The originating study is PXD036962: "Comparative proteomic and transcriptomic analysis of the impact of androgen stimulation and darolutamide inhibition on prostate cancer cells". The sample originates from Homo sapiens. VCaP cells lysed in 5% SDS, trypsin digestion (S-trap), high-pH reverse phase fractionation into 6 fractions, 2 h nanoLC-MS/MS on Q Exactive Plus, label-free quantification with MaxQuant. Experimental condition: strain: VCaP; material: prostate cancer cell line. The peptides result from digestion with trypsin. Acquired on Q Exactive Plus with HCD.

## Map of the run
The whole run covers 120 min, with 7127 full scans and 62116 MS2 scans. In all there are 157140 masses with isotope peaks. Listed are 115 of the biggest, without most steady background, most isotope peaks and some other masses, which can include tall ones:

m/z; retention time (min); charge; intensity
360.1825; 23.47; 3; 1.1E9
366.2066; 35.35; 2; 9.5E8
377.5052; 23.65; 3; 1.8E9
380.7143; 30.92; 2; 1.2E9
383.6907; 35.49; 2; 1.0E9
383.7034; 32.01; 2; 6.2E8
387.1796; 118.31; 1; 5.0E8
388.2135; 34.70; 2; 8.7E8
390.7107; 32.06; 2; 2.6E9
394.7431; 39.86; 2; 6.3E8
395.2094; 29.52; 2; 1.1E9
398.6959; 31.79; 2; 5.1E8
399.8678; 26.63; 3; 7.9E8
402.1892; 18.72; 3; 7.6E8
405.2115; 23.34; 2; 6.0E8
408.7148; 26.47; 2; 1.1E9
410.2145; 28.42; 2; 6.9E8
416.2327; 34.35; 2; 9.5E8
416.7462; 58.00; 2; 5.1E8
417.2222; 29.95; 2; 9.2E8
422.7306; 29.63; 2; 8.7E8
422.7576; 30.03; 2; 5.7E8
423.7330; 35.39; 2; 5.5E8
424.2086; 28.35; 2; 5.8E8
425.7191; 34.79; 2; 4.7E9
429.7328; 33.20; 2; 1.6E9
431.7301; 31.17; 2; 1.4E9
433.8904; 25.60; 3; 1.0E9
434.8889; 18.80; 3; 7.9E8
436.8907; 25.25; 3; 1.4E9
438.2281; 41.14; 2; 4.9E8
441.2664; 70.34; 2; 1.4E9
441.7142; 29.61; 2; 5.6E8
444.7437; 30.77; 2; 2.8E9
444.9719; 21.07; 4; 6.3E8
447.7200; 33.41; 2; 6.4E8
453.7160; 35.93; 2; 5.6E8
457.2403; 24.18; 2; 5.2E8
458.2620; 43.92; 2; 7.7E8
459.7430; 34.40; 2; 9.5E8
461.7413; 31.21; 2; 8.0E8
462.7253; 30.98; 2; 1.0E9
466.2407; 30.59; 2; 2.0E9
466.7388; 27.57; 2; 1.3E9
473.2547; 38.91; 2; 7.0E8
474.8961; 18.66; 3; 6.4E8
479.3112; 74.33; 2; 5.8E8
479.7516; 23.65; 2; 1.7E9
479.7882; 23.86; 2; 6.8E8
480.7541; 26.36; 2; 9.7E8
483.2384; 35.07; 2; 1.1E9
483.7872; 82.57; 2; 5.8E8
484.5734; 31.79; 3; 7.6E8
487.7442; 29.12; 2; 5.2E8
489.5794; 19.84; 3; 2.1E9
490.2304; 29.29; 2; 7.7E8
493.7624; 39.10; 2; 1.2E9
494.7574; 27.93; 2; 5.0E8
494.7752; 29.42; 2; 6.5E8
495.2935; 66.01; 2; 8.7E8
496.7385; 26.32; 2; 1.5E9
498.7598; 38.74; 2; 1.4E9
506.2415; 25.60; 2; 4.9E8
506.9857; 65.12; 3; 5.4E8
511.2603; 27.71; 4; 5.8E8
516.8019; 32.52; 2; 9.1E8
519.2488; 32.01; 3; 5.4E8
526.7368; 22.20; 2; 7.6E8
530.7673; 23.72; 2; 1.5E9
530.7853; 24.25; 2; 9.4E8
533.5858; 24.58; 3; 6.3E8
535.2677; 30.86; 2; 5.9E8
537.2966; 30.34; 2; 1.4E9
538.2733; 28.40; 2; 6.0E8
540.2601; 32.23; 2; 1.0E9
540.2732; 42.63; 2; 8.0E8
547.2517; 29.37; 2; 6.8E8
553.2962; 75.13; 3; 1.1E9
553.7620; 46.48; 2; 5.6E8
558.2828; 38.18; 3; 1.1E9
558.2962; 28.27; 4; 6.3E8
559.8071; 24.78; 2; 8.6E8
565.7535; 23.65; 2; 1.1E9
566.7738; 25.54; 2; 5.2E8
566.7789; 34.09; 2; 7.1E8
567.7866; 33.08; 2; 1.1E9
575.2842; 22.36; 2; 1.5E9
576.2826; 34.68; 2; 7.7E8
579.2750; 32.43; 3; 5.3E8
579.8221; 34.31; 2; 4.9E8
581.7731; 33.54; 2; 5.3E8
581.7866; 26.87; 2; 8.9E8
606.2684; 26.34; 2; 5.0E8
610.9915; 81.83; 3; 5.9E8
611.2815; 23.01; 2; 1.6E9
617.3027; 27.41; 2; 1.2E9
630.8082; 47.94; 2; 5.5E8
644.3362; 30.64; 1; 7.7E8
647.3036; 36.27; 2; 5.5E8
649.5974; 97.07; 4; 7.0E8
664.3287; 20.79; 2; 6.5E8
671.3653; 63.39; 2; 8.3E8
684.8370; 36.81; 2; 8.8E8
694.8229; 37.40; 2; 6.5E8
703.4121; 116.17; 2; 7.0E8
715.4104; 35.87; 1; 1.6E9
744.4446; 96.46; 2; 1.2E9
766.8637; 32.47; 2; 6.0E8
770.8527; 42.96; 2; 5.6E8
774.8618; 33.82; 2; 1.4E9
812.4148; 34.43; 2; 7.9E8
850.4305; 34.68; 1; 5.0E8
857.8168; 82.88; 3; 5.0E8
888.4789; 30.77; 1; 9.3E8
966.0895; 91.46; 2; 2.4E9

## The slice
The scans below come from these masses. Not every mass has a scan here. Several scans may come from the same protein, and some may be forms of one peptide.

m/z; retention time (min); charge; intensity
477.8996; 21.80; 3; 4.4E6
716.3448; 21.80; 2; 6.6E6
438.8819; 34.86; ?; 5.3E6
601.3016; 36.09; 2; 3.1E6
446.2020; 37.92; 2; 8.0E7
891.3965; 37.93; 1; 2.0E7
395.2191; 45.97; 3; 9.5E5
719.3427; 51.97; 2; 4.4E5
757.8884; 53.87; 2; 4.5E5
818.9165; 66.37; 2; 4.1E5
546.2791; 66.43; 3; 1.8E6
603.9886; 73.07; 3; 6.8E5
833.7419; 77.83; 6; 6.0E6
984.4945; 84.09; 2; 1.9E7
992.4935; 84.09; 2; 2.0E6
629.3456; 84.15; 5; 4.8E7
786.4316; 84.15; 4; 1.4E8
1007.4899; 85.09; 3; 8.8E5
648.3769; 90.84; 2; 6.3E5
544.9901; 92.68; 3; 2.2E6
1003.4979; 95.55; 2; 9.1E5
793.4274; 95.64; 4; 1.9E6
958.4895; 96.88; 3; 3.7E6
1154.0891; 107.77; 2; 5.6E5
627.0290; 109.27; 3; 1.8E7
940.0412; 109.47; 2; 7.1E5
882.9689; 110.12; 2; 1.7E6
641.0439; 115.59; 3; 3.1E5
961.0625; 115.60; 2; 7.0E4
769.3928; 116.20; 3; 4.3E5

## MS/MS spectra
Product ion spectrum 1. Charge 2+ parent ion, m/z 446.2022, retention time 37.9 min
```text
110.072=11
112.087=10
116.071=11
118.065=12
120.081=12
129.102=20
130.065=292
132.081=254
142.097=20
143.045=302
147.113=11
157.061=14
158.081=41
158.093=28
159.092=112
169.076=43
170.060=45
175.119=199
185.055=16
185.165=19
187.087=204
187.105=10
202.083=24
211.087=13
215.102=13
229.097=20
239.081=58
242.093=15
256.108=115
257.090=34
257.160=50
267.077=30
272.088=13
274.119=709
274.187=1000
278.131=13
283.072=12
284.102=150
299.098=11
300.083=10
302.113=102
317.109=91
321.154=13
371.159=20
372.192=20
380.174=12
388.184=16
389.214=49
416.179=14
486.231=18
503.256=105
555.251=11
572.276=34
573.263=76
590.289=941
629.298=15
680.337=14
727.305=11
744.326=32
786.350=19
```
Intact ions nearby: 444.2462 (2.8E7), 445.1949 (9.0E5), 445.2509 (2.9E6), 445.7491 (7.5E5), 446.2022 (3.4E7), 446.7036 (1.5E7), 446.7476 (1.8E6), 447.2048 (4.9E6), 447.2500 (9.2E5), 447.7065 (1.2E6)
Identified fragments: 274.187: y2, 590.289: y5, 274.119: a2, 175.119: y1, 284.102: b2-H2O, 159.092: imm W, 503.256: y4, 302.113: b2, 317.109: int(SND), 573.263: y5-NH3, 257.160: y2-NH3, 389.214: y3, 572.276: y5-H2O, 158.093: y1-NH3, 202.083: int(SN), 486.231: y4-NH3, 416.179: int(SNDV), 215.102: int(DV), 380.174: y6-NH3++, 299.098: int(SND-H2O), 112.087: imm R-NH3
Assignment: DWSNDVR
P(correct): 0.99
Source protein: DNA-dependent protein kinase catalytic subunit (PRKDC, P78527)

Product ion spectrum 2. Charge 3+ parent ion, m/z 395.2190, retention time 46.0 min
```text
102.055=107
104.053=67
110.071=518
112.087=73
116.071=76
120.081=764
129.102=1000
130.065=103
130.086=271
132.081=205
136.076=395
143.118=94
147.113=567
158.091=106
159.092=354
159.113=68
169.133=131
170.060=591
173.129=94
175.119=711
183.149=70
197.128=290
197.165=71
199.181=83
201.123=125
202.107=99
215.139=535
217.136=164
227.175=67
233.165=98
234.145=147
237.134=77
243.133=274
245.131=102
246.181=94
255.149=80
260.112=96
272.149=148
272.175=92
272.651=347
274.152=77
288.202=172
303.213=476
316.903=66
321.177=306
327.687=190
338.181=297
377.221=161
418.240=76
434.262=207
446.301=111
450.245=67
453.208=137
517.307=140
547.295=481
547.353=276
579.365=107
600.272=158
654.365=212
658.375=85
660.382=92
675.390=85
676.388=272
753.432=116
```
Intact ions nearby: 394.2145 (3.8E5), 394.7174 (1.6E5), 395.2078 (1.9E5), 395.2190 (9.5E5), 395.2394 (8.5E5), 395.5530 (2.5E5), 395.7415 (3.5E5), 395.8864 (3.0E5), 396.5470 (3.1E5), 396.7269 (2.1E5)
Identified fragments: 175.119: y1, 110.071: imm H, 303.213: y2, 159.092: imm W, 654.365: y5, 327.687: y5++, 377.221: y6++, 517.307: y4, 753.432: y6, 158.091: y1-NH3, 272.175: a2, 418.240: y3, 112.087: imm R-NH3, 104.053: imm M
Assignment: WLMVHVDKR
P(correct): 0.99
Source protein: Ubiquitin carboxyl-terminal hydrolase 47 (USP47, Q96K76)

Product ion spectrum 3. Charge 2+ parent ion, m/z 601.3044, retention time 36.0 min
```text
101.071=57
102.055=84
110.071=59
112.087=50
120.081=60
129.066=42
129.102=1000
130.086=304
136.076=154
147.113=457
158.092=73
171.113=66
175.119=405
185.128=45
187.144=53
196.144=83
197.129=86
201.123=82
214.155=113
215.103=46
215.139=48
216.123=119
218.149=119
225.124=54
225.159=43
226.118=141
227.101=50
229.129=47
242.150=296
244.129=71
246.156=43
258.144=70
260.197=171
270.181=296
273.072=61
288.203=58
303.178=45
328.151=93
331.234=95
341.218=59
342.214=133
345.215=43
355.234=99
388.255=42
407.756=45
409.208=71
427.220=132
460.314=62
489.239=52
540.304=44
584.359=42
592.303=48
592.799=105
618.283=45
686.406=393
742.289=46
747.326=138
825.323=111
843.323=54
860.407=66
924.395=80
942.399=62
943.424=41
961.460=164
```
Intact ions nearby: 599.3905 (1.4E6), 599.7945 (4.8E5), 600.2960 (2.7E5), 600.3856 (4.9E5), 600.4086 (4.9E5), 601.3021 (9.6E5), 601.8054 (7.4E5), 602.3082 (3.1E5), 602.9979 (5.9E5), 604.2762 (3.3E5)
Identified fragments: 129.102: y1-H2O, 147.113: y1, 686.406: y6, 130.086: y1-NH3, 260.197: y2, 427.220: int(PETV), 825.323: b7-H2O, 328.151: int(PET), 102.055: imm E, 924.395: b8-H2O, 942.399: b8, 460.314: y4, 273.072: b2, 592.303: prec-H2O++, 742.289: b6, 407.756: y7++, 540.304: int(PETVI)
Assignment: (fo)-EDDKPETVIK
P(correct): 0.85
Source protein: GTP:AMP phosphotransferase AK3, mitochondrial (AK3, Q9UIJ7)

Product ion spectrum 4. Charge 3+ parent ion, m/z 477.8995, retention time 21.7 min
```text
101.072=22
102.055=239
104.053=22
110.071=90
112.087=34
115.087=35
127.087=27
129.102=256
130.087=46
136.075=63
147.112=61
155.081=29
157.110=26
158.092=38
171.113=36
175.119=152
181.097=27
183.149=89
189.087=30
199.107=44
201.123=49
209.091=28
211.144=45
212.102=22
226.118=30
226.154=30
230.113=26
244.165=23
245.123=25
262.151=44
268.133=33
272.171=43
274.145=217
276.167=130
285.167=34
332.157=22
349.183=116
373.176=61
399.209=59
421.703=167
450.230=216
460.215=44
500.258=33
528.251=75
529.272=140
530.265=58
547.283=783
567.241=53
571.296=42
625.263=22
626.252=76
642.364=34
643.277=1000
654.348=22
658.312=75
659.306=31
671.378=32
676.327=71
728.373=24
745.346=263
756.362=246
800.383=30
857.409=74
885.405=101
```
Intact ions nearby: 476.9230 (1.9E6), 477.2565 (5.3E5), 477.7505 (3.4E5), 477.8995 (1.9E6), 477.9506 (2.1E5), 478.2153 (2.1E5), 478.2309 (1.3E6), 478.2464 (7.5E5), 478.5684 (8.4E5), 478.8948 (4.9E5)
Identified fragments: 643.277: b5, 547.283: y5, 756.362: b6, 102.055: imm E, 274.145: y5++, 450.230: y4, 175.119: y1, 529.272: y5-H2O, 349.183: y3, 885.405: b7, 626.252: b5-NH3, 658.312: y6-H2O, 528.251: b4, 857.409: a7, 676.327: y6, 399.209: b3, 199.107: int(PT), 262.151: y2, 158.092: y1-NH3, 171.113: int(PT-CO), 285.167: b2, 112.087: imm R-NH3, 500.258: a4, 659.306: y6-NH3, 189.087: int(TS), 181.097: int(PT-H2O), 157.110: y1-H2O, 245.123: y2-NH3, 728.373: a6, 101.072: imm Q, 332.157: y3-NH3, 625.263: b5-H2O
Assignment: RQNEDIEPTSSR
P(correct): 0.99
Source protein: WD repeat-containing protein 70 (WDR70, Q9NW82)

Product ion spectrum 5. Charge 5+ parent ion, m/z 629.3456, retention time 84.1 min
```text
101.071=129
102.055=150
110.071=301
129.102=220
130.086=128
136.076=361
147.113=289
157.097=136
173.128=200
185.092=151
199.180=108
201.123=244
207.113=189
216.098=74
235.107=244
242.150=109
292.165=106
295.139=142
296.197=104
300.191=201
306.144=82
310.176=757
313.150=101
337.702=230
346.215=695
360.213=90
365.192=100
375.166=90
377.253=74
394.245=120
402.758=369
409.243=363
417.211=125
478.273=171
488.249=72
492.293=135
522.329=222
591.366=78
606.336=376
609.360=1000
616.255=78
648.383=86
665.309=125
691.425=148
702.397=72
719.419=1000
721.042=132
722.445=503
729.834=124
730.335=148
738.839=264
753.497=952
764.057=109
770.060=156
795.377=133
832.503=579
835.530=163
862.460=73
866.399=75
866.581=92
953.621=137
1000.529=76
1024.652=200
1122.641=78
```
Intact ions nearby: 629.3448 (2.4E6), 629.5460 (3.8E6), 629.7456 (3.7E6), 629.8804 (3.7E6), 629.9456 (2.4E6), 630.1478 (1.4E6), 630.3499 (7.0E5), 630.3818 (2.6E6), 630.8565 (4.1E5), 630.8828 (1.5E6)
Identified fragments: 609.360: y5, 719.419: b7, 310.176: y2, 832.503: b8, 722.445: y6, 606.336: b6, 409.243: y3, 136.076: imm Y, 110.071: imm H, 147.113: y1, 201.123: int(LS), 522.329: y4, 129.102: y1-H2O, 300.191: int(SLV), 173.128: int(LS-CO), 478.273: int(LLHN), 835.530: y7, 770.060: b22+++, 185.092: int(PS), 102.055: imm E, 691.425: a7, 295.139: int(PSQ-H2O), 157.097: int(VG), 492.293: b5, 101.071: a2, 130.086: y1-NH3, 242.150: b3, 292.165: y2-H2O, 313.150: int(PSQ), 365.192: int(LHN), 360.213: b7++, 1122.641: y10, 616.255: int(PSQSTD), 216.098: int(SQ), 702.397: b7-NH3
Assignment: AGLLHNILPSQSTDLHHSVGTELLSLVYK
P(correct): 0.90
Source protein: DNA-dependent protein kinase catalytic subunit (PRKDC, P78527)

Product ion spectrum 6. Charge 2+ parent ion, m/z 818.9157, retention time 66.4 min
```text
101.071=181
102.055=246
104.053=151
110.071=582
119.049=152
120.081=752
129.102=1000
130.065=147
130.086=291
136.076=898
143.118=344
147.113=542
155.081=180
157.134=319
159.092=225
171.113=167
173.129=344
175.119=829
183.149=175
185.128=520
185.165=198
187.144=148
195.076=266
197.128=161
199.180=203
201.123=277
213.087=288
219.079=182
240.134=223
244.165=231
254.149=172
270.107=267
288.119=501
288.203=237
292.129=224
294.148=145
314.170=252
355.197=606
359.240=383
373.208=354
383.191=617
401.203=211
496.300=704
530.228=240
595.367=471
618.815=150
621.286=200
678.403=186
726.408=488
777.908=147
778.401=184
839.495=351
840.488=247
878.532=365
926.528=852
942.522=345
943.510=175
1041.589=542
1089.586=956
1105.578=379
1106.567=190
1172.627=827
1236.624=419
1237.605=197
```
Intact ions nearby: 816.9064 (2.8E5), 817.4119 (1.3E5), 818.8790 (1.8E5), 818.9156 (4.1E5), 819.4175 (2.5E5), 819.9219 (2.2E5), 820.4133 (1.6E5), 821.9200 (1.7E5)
Identified fragments: 1089.586: y9, 136.076: imm Y, 926.528: y8, 175.119: y1, 1172.627: y10-CH4SO, 496.300: y4, 383.191: b4-H2O, 110.071: imm H, 185.128: int(AL), 288.119: b3, 726.408: y6, 595.367: y5, 1236.624: y10, 359.240: y3, 373.208: a4, 839.495: y7, 143.118: int(GL-CO), 173.129: int(SI-CO), 157.134: int(AL-CO), 213.087: b2-H2O, 201.123: int(SI), 270.107: b3-H2O, 102.055: a1, 530.228: b5-H2O, 288.203: y2, 401.203: b4, 171.113: int(GL), 104.053: imm M, 618.815: y10++
Assignment: ETGLM(ox)YSIMVHALR
P(correct): 0.99
Source protein: DNA-dependent protein kinase catalytic subunit (PRKDC, P78527)

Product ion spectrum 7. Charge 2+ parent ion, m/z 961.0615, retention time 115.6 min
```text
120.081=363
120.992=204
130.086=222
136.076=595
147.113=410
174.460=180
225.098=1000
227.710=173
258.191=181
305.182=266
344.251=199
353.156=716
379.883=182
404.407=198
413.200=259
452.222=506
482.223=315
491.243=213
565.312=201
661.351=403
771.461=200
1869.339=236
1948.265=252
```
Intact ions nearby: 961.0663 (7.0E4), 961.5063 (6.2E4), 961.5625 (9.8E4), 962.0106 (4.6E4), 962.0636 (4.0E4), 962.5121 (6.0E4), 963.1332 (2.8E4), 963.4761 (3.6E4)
Identified fragments: 225.098: b2, 353.156: b3, 452.222: b4, 147.113: y1, 305.182: y3, 130.086: y1-NH3, 565.312: b5
Assignment: SHQVLAQLLDTLLAIGTK
P(correct): 0.90
Source protein: Integrator complex subunit 4 (INTS4, Q96HW7)

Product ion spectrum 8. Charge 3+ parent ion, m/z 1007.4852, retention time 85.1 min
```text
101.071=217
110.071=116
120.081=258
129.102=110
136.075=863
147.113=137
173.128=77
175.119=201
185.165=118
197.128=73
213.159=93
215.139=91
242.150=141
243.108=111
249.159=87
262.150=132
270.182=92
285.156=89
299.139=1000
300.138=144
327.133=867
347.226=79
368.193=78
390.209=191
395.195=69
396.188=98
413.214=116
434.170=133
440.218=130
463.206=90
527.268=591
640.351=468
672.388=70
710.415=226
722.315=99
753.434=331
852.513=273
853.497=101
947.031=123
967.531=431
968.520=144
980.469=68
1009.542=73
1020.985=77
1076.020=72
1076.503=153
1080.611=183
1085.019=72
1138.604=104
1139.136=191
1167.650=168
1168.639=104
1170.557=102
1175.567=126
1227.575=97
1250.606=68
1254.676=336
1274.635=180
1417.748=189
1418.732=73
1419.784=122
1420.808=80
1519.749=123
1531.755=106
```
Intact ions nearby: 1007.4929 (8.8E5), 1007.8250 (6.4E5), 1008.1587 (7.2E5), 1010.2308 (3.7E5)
Identified fragments: 299.139: a2, 327.133: b2, 136.075: imm Y, 527.268: y4, 640.351: y5, 967.531: y8, 1254.676: y11, 753.434: y6, 852.513: y7, 120.081: imm F, 101.071: imm Q, 175.119: y1, 390.209: y3, 1417.748: y12, 1080.611: y9, 1167.650: y10, 1076.503: y18-NH3++, 242.150: int(IQ), 262.150: y2, 440.218: b3, 185.165: int(VL-CO), 110.071: imm H, 413.214: int(IQNG), 243.108: int(QN), 722.315: b6-NH3, 213.159: int(VL), 285.156: int(NGI), 1020.985: y17++, 1085.019: y18++, 1076.020: y18-H2O++, 980.469: b8
Assignment: YYIQNGIQSFM(ox)QNYSSIDVLLHQSR
P(correct): 0.90
Source protein: DNA-dependent protein kinase catalytic subunit (PRKDC, P78527)

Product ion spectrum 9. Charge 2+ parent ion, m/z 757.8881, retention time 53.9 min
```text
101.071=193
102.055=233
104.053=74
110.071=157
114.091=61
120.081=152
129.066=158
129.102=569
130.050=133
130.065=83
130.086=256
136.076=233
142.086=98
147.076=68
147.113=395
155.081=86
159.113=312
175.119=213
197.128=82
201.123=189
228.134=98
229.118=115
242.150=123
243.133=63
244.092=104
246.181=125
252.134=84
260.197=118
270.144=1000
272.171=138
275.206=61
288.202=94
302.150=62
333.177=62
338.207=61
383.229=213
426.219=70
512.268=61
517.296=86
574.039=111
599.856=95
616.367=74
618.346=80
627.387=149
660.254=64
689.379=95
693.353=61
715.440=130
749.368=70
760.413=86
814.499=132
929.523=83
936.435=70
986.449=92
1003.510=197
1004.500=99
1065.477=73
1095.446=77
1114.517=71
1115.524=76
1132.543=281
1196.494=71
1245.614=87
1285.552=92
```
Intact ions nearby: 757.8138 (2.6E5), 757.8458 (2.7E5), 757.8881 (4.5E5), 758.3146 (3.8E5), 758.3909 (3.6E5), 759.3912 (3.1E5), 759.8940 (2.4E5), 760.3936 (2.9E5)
Identified fragments: 270.144: b2, 129.102: y1-H2O, 147.113: y1, 1132.543: y10, 130.086: y1-NH3, 102.055: imm E, 383.229: b3, 1003.510: y9, 101.071: imm Q, 246.181: y2, 242.150: a2, 142.086: b1, 689.379: y6, 1245.614: y11, 760.413: y7, 252.134: b2-H2O, 618.346: y5, 1115.524: y10-NH3, 1114.517: y10-H2O, 749.368: prec-NH3++, 114.091: a1, 512.268: b4
Assignment: (fo)-LQIENEAAKDEVK
P(correct): 0.85
Source protein: Kinesin heavy chain isoform 5C (KIF5C, O60282)

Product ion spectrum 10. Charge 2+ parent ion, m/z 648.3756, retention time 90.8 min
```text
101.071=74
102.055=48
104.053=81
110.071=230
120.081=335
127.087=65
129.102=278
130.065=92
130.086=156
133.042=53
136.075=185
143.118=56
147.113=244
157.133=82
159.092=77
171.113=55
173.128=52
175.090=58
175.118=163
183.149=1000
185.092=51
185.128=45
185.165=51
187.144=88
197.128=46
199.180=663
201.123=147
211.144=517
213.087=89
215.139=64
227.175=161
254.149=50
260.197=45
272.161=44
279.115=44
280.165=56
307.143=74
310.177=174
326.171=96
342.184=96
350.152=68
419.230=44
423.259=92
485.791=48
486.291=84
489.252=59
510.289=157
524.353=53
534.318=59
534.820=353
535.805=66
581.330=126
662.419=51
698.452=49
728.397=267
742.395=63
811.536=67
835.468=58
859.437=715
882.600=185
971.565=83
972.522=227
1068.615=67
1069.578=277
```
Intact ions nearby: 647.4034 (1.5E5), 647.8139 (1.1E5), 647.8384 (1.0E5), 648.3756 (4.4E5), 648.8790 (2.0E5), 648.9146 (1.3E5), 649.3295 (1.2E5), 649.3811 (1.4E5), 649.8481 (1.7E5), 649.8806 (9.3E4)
Identified fragments: 183.149: int(LP-CO), 859.437: y7, 199.180: a2, 211.144: int(LP), 120.081: imm F, 129.102: y1-H2O, 1069.578: y9, 728.397: y6, 147.113: y1, 972.522: y8, 136.075: imm Y, 310.177: y2, 227.175: b2, 510.289: y4, 130.086: y1-NH3, 201.123: int(SL), 581.330: y5, 342.184: int(PIM), 423.259: y3, 104.053: imm M, 350.152: int(MFA), 489.252: int(PIMF), 173.128: int(SL-CO), 254.149: int(ASL-H2O), 419.230: int(FASL), 279.115: int(MF), 272.161: int(ASL)
Assignment: ILPIMFASLYK
P(correct): 0.99
Source protein: Serine/threonine-protein phosphatase 2A 56 kDa regulatory subunit alpha isoform (PPP2R5A, Q15172)

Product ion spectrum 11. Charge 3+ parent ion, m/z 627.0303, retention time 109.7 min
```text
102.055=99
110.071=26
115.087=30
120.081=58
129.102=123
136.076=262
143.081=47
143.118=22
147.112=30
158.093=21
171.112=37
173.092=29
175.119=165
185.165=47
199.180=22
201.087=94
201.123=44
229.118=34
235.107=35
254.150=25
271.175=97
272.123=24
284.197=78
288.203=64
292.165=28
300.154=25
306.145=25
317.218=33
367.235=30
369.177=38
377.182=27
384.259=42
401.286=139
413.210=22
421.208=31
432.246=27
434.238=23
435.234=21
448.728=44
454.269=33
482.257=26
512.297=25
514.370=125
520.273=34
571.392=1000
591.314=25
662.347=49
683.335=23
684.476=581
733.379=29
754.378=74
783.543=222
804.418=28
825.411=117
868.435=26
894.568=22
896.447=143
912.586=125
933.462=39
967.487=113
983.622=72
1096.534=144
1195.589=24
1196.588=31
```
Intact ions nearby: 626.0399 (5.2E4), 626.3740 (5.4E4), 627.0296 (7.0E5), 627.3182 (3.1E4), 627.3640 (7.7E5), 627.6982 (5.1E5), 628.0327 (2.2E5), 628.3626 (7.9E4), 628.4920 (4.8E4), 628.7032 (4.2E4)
Identified fragments: 571.392: y5, 684.476: y6, 136.076: imm Y, 783.543: y7, 175.119: y1, 1096.534: b10, 896.447: b8, 401.286: y3, 514.370: y4, 912.586: y8, 825.411: b7, 967.487: b9, 102.055: imm E, 271.175: y2-NH3, 201.087: int(AE), 284.197: int(LGL), 754.378: b6, 983.622: y9, 288.203: y2, 143.081: int(AA), 448.728: b8++, 201.123: int(EV-CO), 384.259: y3-NH3, 369.177: b6-NH3++, 171.112: int(LG), 235.107: int(YA), 229.118: int(EV), 520.273: b4, 421.208: b3, 1196.588: b11 isotope, 115.087: int(AA-CO), 173.092: int(AE-CO), 292.165: b2, 377.182: int(YAAA), 306.145: int(YAA), 300.154: int(AEV), 272.123: int(AAE), 1195.589: b11, 683.335: b5, 413.210: b7++, 143.118: int(LG-CO), 894.568: y8-H2O, 158.093: y1-NH3
Assignment: YKEVYAAAAEVLGLILR
P(correct): 0.95
Source protein: DNA-dependent protein kinase catalytic subunit (PRKDC, P78527)

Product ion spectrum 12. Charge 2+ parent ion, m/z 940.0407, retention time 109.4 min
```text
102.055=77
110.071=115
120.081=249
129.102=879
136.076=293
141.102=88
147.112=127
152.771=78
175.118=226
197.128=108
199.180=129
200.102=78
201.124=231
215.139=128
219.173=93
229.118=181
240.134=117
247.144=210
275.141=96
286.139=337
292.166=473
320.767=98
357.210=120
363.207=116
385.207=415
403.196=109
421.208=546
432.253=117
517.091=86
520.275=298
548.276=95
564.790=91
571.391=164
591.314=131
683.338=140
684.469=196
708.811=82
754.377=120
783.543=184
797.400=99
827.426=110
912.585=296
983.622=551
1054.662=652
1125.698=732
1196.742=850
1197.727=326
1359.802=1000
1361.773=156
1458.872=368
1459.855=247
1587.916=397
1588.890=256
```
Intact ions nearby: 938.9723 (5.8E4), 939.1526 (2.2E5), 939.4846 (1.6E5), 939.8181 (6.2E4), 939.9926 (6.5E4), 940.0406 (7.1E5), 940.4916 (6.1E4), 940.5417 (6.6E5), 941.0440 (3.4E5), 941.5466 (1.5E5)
The same neutral mass as scan 11, at another charge and at about the same time. Shared peaks include scan 11's b5, b6, y1, y5, y6, y7, y8 and y9.
Identified fragments: 1359.802: y13, 1196.742: y12, 1125.698: y11, 1054.662: y10, 983.622: y9, 421.208: b3, 292.166: b2, 1587.916: y15, 1458.872: y14, 520.275: b4, 912.585: y8, 136.076: imm Y, 201.124: int(EV-CO), 175.118: y1, 684.469: y6, 783.543: y7, 229.118: int(EV), 571.391: y5, 683.338: b5, 754.377: b6, 357.210: int(KEV), 403.196: b3-H2O, 275.141: b2-NH3, 102.055: imm E
Assignment: YKEVYAAAAEVLGLILR
P(correct): 0.99
Source protein: DNA-dependent protein kinase catalytic subunit (PRKDC, P78527)

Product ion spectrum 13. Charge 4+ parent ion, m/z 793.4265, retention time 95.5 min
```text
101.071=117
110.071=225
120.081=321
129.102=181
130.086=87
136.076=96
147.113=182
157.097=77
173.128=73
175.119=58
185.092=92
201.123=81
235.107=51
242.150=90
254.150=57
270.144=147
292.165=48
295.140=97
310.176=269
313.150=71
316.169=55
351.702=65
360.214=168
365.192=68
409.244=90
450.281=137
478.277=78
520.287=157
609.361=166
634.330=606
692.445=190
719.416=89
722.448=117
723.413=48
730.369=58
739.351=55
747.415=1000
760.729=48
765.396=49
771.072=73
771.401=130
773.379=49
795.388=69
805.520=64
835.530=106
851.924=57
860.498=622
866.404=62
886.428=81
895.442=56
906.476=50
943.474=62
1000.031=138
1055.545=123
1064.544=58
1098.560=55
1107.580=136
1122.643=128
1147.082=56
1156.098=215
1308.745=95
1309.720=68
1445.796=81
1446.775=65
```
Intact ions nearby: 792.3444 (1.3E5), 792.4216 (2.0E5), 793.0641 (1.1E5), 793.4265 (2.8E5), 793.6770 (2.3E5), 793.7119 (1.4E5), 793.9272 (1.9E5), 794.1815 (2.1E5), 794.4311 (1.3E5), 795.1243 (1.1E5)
Against scan 5, the neutral mass is about 27.99 Da heavier. Shared peaks include scan 5's y1, y2, y3, y5, y6, y7 and y10. Moved by the same mass: scan 5's b5 to 520.287, b6 to 634.330, b7 to 747.415, b8 to 860.498.
Identified fragments: 747.415: b7, 860.498: b8, 634.330: b6, 310.176: y2, 110.071: imm H, 1156.098: y21++, 147.113: y1, 129.102: y1-H2O, 609.361: y5, 520.287: b5, 270.144: b3, 1000.031: y18++, 1107.580: y20++, 771.401: y21+++ isotope, 1122.643: y10, 1055.545: y19-NH3++, 722.448: y6, 101.071: imm Q, 835.530: y7, 295.140: int(PSQ-H2O), 136.076: imm Y, 1308.745: y12, 185.092: int(PS), 409.244: y3, 242.150: a3, 719.416: a7, 130.086: y1-NH3, 201.123: int(LS), 1445.796: y13, 478.277: int(LLHN), 157.097: int(VG), 173.128: int(LS-CO), 771.072: y21+++, 313.150: int(PSQ), 365.192: int(LHN), 1147.082: y21-H2O++, 1098.560: y20-H2O++, 292.165: y2-H2O
Assignment: (fo)-AGLLHNILPSQSTDLHHSVGTELLSLVYK
P(correct): 0.85
Source protein: DNA-dependent protein kinase catalytic subunit (PRKDC, P78527)

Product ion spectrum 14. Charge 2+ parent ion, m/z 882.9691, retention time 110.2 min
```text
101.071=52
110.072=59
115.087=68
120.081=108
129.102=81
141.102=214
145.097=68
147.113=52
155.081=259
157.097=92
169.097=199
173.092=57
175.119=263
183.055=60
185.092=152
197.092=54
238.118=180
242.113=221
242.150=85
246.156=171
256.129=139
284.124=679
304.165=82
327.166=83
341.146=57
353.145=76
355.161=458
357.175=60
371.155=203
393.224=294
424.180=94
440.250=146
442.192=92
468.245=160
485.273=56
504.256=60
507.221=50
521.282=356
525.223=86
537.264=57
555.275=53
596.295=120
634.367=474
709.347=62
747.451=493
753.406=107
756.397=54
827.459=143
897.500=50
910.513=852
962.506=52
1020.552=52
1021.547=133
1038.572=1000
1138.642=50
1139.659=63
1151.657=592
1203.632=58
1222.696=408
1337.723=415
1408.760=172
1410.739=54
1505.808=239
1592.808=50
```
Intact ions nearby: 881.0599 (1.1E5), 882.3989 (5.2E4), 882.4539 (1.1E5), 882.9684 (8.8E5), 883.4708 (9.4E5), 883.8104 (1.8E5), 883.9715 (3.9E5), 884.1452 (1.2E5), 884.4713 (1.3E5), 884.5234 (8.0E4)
Identified fragments: 1038.572: y8, 910.513: y7, 284.124: int(PAD), 1151.657: y9, 747.451: y6, 634.367: y5, 355.161: int(PADA), 1337.723: y11, 1222.696: y10, 521.282: y4, 393.224: y3, 175.119: y1, 155.081: b2-H2O, 1505.808: y13, 242.113: b3-H2O, 141.102: int(PA-CO), 371.155: int(SPAD), 169.097: int(PA), 238.118: int(SPA-H2O), 1408.760: y12, 246.156: y2, 468.245: int(PADAL), 185.092: int(SP), 256.129: int(SPA), 1021.547: y8-NH3, 120.081: imm F, 753.406: y13++, 157.097: int(SP-CO), 242.150: int(LQ), 145.097: a2, 709.347: b8-H2O, 504.256: y4-NH3, 357.175: b4, 173.092: b2, 101.071: imm Q
Assignment: ATSPADALQYLLQFAR
P(correct): 0.99
Source protein: Integrator complex subunit 4 (INTS4, Q96HW7)

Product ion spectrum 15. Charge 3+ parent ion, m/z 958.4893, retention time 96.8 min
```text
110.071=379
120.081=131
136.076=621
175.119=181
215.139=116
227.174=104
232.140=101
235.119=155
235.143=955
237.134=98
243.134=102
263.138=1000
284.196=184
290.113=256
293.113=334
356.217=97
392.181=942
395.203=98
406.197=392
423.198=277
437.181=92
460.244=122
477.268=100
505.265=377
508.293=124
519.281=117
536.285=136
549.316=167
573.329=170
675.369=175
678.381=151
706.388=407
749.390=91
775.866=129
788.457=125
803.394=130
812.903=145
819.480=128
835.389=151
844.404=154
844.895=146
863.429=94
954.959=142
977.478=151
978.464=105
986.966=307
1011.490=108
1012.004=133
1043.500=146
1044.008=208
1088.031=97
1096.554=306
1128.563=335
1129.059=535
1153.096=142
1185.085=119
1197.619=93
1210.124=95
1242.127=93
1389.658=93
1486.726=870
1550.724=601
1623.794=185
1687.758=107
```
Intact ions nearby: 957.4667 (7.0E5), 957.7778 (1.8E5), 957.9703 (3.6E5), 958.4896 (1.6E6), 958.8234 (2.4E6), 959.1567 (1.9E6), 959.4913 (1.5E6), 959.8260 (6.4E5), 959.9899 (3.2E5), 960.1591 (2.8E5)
Identified fragments: 263.138: b2, 235.143: a2, 392.181: b3, 1486.726: y13-CH4SO, 136.076: imm Y, 1550.724: y13, 1129.059: y20++ isotope, 406.197: int(YEL), 110.071: imm H, 505.265: b4, 1128.563: y20++, 293.113: int(YE), 986.966: y17++, 1096.554: y20-CH4SO++, 423.198: int(GEVH), 1044.008: y18++ isotope, 1623.794: y14-CH4SO, 284.196: int(LLG), 175.119: y1, 675.369: b6, 549.316: y4, 235.119: int(HP), 844.404: y14++, 835.389: y14-H2O++, 977.478: y8, 1043.500: y18++, 954.959: y17-CH4SO++, 1153.096: y21-CH4SO++, 120.081: imm F, 775.866: y13++, 788.457: b7, 1185.085: y21++, 519.281: int(YELL), 215.139: int(EL-CO), 1687.758: y14, 978.464: y17-NH3++, 227.174: int(LL), 243.134: int(EL), 477.268: a4, 237.134: int(VH), 356.217: int(ELL), 863.429: y7, 749.390: y6
Assignment: VYELLGLLGEVHPSEM(ox)INNAENLFR
P(correct): 0.99
Source protein: DNA-dependent protein kinase catalytic subunit (PRKDC, P78527)

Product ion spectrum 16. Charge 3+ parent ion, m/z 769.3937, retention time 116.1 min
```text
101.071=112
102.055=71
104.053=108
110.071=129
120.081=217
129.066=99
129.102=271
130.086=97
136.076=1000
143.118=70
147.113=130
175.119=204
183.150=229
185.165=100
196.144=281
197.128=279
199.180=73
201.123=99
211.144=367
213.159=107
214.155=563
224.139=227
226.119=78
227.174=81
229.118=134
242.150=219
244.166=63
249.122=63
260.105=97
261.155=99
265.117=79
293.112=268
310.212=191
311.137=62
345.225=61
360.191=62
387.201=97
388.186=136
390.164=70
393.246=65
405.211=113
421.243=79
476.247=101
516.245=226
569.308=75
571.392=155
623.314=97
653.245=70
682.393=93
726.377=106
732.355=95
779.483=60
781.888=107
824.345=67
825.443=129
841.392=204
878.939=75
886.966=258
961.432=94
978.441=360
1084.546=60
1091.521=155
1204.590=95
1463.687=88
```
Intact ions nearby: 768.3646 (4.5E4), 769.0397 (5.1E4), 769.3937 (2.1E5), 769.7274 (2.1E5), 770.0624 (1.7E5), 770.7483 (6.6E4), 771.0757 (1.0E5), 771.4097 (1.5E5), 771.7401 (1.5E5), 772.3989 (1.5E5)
Identified fragments: 136.076: imm Y, 214.155: a2, 211.144: int(PL), 978.441: y7, 129.102: y1-H2O, 293.112: int(YE), 886.966: y14++, 183.150: int(PL-CO), 224.139: b2-H2O, 516.245: b4-H2O, 242.150: b2, 120.081: imm F, 841.392: y6, 310.212: int(PLV), 1091.521: y8, 388.186: b3-NH3, 147.113: y1, 110.071: imm H, 825.443: b7-H2O, 405.211: b3, 101.071: a1, 104.053: imm M, 781.888: y12++, 213.159: int(LV), 726.377: b6-H2O, 476.247: y4, 185.165: int(LV-CO), 261.155: y2, 623.314: y5, 387.201: b3-H2O, 130.086: y1-NH3, 260.105: int(MQ), 732.355: y11++, 1204.590: y9, 961.432: y7-NH3, 682.393: int(PLVMQL), 1463.687: y11, 227.174: int(LI), 265.117: int(YE-CO), 569.308: int(PLVMQ), 199.180: int(LI-CO), 102.055: imm E, 390.164: int(YEP), 824.345: y6-NH3, 249.122: int(FT), 1084.546: b9-H2O
Assignment: QLYEPLVMQLIHW(diox)FTNNK
P(correct): 0.90
Source protein: DNA-dependent protein kinase catalytic subunit (PRKDC, P78527)

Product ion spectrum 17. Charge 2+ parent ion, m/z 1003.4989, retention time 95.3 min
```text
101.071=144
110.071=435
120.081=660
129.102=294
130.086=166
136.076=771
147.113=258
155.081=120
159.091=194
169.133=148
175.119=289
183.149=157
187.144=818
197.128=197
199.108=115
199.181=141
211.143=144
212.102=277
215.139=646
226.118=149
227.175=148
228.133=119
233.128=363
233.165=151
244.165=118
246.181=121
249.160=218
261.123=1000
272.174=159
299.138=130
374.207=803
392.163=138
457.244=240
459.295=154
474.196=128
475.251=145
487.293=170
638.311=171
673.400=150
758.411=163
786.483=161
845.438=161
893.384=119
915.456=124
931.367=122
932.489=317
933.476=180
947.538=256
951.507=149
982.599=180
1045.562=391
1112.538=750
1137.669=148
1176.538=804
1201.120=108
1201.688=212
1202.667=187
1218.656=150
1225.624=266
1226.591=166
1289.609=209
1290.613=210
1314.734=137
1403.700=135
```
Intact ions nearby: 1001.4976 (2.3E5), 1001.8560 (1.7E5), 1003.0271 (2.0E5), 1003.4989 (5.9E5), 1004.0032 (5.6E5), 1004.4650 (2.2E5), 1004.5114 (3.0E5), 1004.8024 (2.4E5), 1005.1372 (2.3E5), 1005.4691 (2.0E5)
Identified fragments: 187.144: a2, 1176.538: y9, 374.207: int(PYI), 136.076: imm Y, 1112.538: y9-CH4SO, 120.081: imm F, 215.139: b2, 129.102: y1-H2O, 1225.624: y10-CH4SO, 147.113: y1, 457.244: y4-H2O, 197.128: b2-H2O, 638.311: y5, 487.293: int(PYIL), 130.086: y1-NH3, 475.251: y4, 392.163: int(PFM(ox)), 246.181: y2
Assignment: TLEPYILPFM(ox)FYNDVK
P(correct): 0.90
Source protein: Structural maintenance of chromosomes flexible hinge domain-containing protein 1 (SMCHD1, A6NHR9)

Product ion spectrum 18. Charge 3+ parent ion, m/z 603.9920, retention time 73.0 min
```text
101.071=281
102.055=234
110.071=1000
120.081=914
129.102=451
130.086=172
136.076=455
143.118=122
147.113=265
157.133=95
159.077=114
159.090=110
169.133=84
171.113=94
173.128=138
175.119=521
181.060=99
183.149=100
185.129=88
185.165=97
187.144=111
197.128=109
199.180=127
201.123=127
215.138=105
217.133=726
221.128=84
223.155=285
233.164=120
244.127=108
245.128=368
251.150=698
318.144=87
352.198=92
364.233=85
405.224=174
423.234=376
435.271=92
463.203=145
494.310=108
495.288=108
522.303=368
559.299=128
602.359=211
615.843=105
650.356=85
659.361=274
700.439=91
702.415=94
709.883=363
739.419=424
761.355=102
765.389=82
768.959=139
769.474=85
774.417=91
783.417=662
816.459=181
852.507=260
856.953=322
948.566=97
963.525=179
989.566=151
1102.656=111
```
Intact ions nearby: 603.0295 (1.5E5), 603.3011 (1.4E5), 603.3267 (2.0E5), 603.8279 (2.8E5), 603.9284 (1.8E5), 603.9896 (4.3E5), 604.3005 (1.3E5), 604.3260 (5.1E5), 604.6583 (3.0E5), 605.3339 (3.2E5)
Identified fragments: 120.081: imm F, 217.133: a2, 783.417: y14++, 175.119: y1, 245.128: b2, 709.883: y13++, 856.953: y15++, 659.361: y12++, 102.055: imm E, 559.299: y10++, 615.843: y11++, 774.417: y14-H2O++, 650.356: y12-H2O++
Assignment: PFFTSLTGGSLEELRR
P(correct): 0.90
Source protein: DNA-dependent protein kinase catalytic subunit (PRKDC, P78527)

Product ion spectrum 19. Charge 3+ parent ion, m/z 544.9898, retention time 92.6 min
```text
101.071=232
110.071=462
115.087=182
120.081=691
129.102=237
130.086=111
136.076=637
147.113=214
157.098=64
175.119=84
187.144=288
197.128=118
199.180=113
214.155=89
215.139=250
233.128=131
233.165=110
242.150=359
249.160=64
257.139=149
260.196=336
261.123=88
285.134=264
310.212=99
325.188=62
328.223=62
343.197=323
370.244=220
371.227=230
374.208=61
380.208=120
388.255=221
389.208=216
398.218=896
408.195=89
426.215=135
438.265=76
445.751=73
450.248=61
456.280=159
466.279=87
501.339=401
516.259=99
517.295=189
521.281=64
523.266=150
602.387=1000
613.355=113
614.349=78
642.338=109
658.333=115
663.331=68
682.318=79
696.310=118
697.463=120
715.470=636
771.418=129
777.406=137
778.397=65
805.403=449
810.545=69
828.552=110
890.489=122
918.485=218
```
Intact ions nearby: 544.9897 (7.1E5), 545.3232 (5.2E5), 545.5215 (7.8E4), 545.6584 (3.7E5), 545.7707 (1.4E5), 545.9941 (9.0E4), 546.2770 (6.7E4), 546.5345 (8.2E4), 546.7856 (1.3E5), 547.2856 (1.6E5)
Identified fragments: 602.387: y5, 398.218: b3, 120.081: imm F, 136.076: imm Y, 715.470: y6, 110.071: imm H, 805.403: b6, 501.339: y4, 242.150: int(LQ), 260.196: y2, 343.197: int(TLQ), 187.144: int(LT-CO), 285.134: int(HF), 215.139: int(LT), 129.102: y1-H2O, 101.071: imm Q, 371.227: y3-NH3, 388.255: y3, 370.244: y3-H2O, 918.485: b7, 147.113: y1, 456.280: int(LTLQ), 257.139: int(HF-CO), 777.406: a6, 233.128: int(PY-CO), 890.489: a7, 380.208: b3-H2O, 697.463: y6-H2O, 197.128: int(LT-H2O), 130.086: y1-NH3, 828.552: y7, 233.165: a2, 642.338: b5, 310.212: int(LLT-H2O), 214.155: int(LQ-CO), 261.123: int(PY), 614.349: b10-H2O++, 810.545: y7-H2O, 325.188: int(TLQ-H2O), 328.223: int(LLT), 374.208: int(PYL)
Assignment: FLHFPYLLTLQLK
P(correct): 0.99
Source protein: Ubiquitin carboxyl-terminal hydrolase 47 (USP47, Q96K76)

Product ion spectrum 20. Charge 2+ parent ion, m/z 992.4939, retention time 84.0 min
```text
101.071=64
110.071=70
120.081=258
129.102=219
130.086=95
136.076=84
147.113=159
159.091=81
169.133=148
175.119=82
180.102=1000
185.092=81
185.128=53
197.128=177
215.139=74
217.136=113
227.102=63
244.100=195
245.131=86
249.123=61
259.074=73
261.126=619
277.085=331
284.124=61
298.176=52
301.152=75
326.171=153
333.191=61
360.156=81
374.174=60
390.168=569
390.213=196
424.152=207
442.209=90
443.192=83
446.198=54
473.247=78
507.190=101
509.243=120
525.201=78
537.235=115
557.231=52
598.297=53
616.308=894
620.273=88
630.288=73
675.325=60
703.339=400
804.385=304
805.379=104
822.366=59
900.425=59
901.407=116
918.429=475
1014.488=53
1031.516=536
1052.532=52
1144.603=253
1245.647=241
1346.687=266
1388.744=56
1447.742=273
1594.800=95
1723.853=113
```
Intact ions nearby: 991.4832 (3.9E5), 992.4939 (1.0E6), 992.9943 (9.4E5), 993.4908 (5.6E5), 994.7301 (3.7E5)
Identified fragments: 616.308: y5, 261.126: b2, 390.168: b3, 1031.516: y9, 918.429: y8, 703.339: y6, 277.085: int(M(ox)E), 804.385: y7, 1447.742: y13, 1346.687: y12, 120.081: imm F, 1144.603: y10, 1245.647: y11, 129.102: y1-H2O, 424.152: int(M(ox)EF), 390.213: y3, 197.128: b2-CH4SO, 147.113: y1, 326.171: b3-CH4SO, 509.243: a4, 901.407: y8-NH3, 537.235: b4, 1723.853: y15, 130.086: y1-NH3, 1594.800: y14, 620.273: b5-H2O, 159.091: imm W, 185.092: int(SP), 525.201: int(M(ox)EFT), 215.139: int(TL), 259.074: int(M(ox)E-H2O), 227.102: int(PE), 249.123: int(FT), 333.191: y2, 284.124: int(PEG), 900.425: y8-H2O, 822.366: b7-H2O, 598.297: y5-H2O, 1014.488: y9-NH3
Assignment: IM(ox)EFTTTLLNTSPEGWK
P(correct): 0.99
Source protein: DNA-dependent protein kinase catalytic subunit (PRKDC, P78527)

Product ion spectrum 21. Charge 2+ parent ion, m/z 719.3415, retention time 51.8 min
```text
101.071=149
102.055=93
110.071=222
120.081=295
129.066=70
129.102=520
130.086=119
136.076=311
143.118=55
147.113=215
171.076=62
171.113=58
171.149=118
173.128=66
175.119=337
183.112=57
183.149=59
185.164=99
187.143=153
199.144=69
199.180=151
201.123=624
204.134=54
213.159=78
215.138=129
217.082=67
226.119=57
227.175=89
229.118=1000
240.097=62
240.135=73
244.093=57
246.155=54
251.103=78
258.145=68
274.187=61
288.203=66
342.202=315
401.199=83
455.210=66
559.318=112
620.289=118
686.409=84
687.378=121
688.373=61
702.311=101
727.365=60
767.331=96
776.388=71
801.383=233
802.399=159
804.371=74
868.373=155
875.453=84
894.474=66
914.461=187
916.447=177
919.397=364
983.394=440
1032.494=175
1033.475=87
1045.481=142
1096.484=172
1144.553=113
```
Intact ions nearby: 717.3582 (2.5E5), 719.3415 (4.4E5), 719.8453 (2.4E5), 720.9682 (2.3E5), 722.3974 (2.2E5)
Identified fragments: 229.118: b2, 201.123: a2, 129.102: y1-H2O, 983.394: y8, 919.397: y8-CH4SO, 342.202: b3, 147.113: y1, 1096.484: y9, 868.373: y7, 101.071: imm Q, 130.086: y1-NH3, 620.289: y5, 767.331: y6, 102.055: imm E, 804.371: y7-CH4SO, 258.145: y2-H2O
Assignment: DLLLN(deam)TM(ox)SQEEK
P(correct): 0.99
Source protein: DNA-dependent protein kinase catalytic subunit (PRKDC, P78527)

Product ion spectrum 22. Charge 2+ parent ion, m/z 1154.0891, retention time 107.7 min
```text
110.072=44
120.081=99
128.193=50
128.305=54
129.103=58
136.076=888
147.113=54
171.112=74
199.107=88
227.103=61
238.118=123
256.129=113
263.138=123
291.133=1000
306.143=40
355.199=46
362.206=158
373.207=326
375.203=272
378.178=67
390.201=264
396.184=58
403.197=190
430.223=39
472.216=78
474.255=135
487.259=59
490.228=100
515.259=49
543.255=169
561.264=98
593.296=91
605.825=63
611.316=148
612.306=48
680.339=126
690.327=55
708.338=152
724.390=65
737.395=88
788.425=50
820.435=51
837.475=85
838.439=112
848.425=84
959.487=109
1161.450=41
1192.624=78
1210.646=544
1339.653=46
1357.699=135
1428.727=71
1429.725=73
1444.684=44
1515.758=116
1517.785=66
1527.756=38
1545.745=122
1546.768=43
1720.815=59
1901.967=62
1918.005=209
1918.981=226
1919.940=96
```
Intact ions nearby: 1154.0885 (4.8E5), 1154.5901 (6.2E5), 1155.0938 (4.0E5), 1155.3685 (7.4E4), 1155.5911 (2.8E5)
Identified fragments: 291.133: b2, 136.076: imm Y, 1210.646: y10, 373.207: y3, 390.201: b3, 1918.005: y17, 403.197: int(PTGF), 362.206: a3, 611.316: y5, 474.255: y4, 1357.699: y11, 238.118: int(PTG-H2O), 263.138: a2, 1515.758: y13, 256.129: int(PTG), 959.487: y17++, 490.228: int(PTGFS), 120.081: imm F, 561.264: int(PTGFSA), 593.296: y5-H2O, 199.107: int(PT), 737.395: int(PFELLH), 837.475: y7, 1192.624: y10-H2O, 171.112: int(PT-CO), 1429.725: y12 isotope, 1428.727: y12, 724.390: y6, 605.825: y10++, 227.103: int(PE), 487.259: b4, 129.103: y1-H2O, 147.113: y1, 355.199: y3-H2O, 110.072: imm H, 306.143: int(TGF)
Assignment: (fo)-VYVPTGFSAFPFELLHTPEK
P(correct): 0.80
Source protein: Epoxide hydrolase 1 (EPHX1, P07099), if the peptide is right

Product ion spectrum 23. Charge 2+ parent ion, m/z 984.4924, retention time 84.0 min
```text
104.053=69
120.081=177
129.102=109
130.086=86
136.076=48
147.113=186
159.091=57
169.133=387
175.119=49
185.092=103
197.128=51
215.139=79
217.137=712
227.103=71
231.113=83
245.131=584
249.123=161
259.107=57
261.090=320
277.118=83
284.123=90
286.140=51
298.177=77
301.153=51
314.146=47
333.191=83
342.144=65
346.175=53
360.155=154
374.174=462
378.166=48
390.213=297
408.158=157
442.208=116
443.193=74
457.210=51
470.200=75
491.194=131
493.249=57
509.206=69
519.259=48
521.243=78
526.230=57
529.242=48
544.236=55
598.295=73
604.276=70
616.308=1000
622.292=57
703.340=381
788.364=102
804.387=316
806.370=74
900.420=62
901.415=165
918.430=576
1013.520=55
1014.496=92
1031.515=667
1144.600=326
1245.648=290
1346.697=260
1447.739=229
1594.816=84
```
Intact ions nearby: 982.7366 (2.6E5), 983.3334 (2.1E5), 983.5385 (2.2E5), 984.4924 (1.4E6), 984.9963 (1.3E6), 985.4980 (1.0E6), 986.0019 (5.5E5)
Relative to scan 20, this peptide measures about 16.00 Da lighter. The peaks in common include scan 20's y7, y8, y9, y10, y11, y12, y13 and y14. Shifted by that mass: scan 20's b3 to 374.174, b4 to 521.243.
Identified fragments: 616.308: y5, 217.137: a2, 1031.515: y9, 245.131: b2, 918.430: y8, 374.174: b3, 703.340: y6, 1144.600: y10, 261.090: int(ME), 804.387: y7, 390.213: y3, 1245.648: y11, 1346.697: y12, 1447.739: y13, 147.113: y1, 120.081: imm F, 249.123: int(FT), 408.158: int(MEF), 360.155: int(EFT-H2O), 129.102: y1-H2O, 185.092: int(SP), 1014.496: y9-NH3, 284.123: int(PEG), 130.086: y1-NH3, 1594.816: y14, 333.191: y2, 231.113: int(FT-H2O), 277.118: int(EF), 215.139: int(TL), 521.243: b4, 470.200: int(PEGW), 806.370: b7-H2O, 598.295: y5-H2O, 227.103: int(PE), 604.276: b5-H2O, 509.206: int(MEFT), 104.053: imm M, 900.420: y8-H2O, 493.249: a4, 622.292: b5, 259.107: int(EF-H2O), 159.091: imm W, 346.175: a3, 286.140: int(TSP), 197.128: int(TL-H2O), 378.166: int(EFT), 519.259: y4
Assignment: IMEFTTTLLNTSPEGWK
P(correct): 0.99
Source protein: DNA-dependent protein kinase catalytic subunit (PRKDC, P78527)

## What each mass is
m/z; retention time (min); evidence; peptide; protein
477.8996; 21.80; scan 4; RQNEDIEPTSSR; WDR70
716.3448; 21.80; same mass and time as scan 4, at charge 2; RQNEDIEPTSSR; WDR70
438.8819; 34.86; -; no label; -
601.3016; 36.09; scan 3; (fo)-EDDKPETVIK; AK3
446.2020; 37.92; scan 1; DWSNDVR; PRKDC
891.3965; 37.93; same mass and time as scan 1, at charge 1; DWSNDVR; PRKDC
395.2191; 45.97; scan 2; WLMVHVDKR; USP47
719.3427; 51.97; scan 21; DLLLN(deam)TM(ox)SQEEK; PRKDC
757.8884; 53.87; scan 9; (fo)-LQIENEAAKDEVK; KIF5C
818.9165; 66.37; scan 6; ETGLM(ox)YSIMVHALR; PRKDC
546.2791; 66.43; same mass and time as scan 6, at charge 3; ETGLM(ox)YSIMVHALR; PRKDC
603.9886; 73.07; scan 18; PFFTSLTGGSLEELRR; PRKDC
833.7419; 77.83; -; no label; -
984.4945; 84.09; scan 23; IMEFTTTLLNTSPEGWK; PRKDC
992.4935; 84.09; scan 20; IM(ox)EFTTTLLNTSPEGWK; PRKDC
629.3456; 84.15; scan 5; AGLLHNILPSQSTDLHHSVGTELLSLVYK; PRKDC
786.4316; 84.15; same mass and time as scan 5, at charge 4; AGLLHNILPSQSTDLHHSVGTELLSLVYK; PRKDC
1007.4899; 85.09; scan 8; YYIQNGIQSFM(ox)QNYSSIDVLLHQSR; PRKDC
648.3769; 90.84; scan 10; ILPIMFASLYK; PPP2R5A
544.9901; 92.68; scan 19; FLHFPYLLTLQLK; USP47
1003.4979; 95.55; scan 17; TLEPYILPFM(ox)FYNDVK; SMCHD1
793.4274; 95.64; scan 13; (fo)-AGLLHNILPSQSTDLHHSVGTELLSLVYK; PRKDC
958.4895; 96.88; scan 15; VYELLGLLGEVHPSEM(ox)INNAENLFR; PRKDC
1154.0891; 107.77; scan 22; (fo)-VYVPTGFSAFPFELLHTPEK (uncertain); EPHX1, if the peptide is right
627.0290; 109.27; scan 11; YKEVYAAAAEVLGLILR; PRKDC
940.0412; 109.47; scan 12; YKEVYAAAAEVLGLILR; PRKDC
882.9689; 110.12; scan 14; ATSPADALQYLLQFAR; INTS4
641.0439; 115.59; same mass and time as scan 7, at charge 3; SHQVLAQLLDTLLAIGTK; INTS4
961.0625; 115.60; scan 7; SHQVLAQLLDTLLAIGTK; INTS4
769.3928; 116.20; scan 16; QLYEPLVMQLIHW(diox)FTNNK; PRKDC

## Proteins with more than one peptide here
- Scans 1, 5, 6, 8, 11, 12, 13, 15, 16, 18, 20, 21 and 23: 10 peptides of DNA-dependent protein kinase catalytic subunit (PRKDC, P78527). These scans cover residues 174-198, 982-999, 1341-1357, 1461-1489, 1697-1712, 2312-2328, 3101-3125, 3587-3593, 3814-3825 and 3976-3989 of its 4128 residues.
- Scans 2 and 19: 2 peptides of Ubiquitin carboxyl-terminal hydrolase 47 (USP47, Q96K76). These scans cover residues 379-391 and 1051-1059 of its 1375 residues.
- Scans 7 and 14: 2 peptides of Integrator complex subunit 4 (INTS4, Q96HW7). These scans cover residues 46-61 and 123-140 of its 963 residues.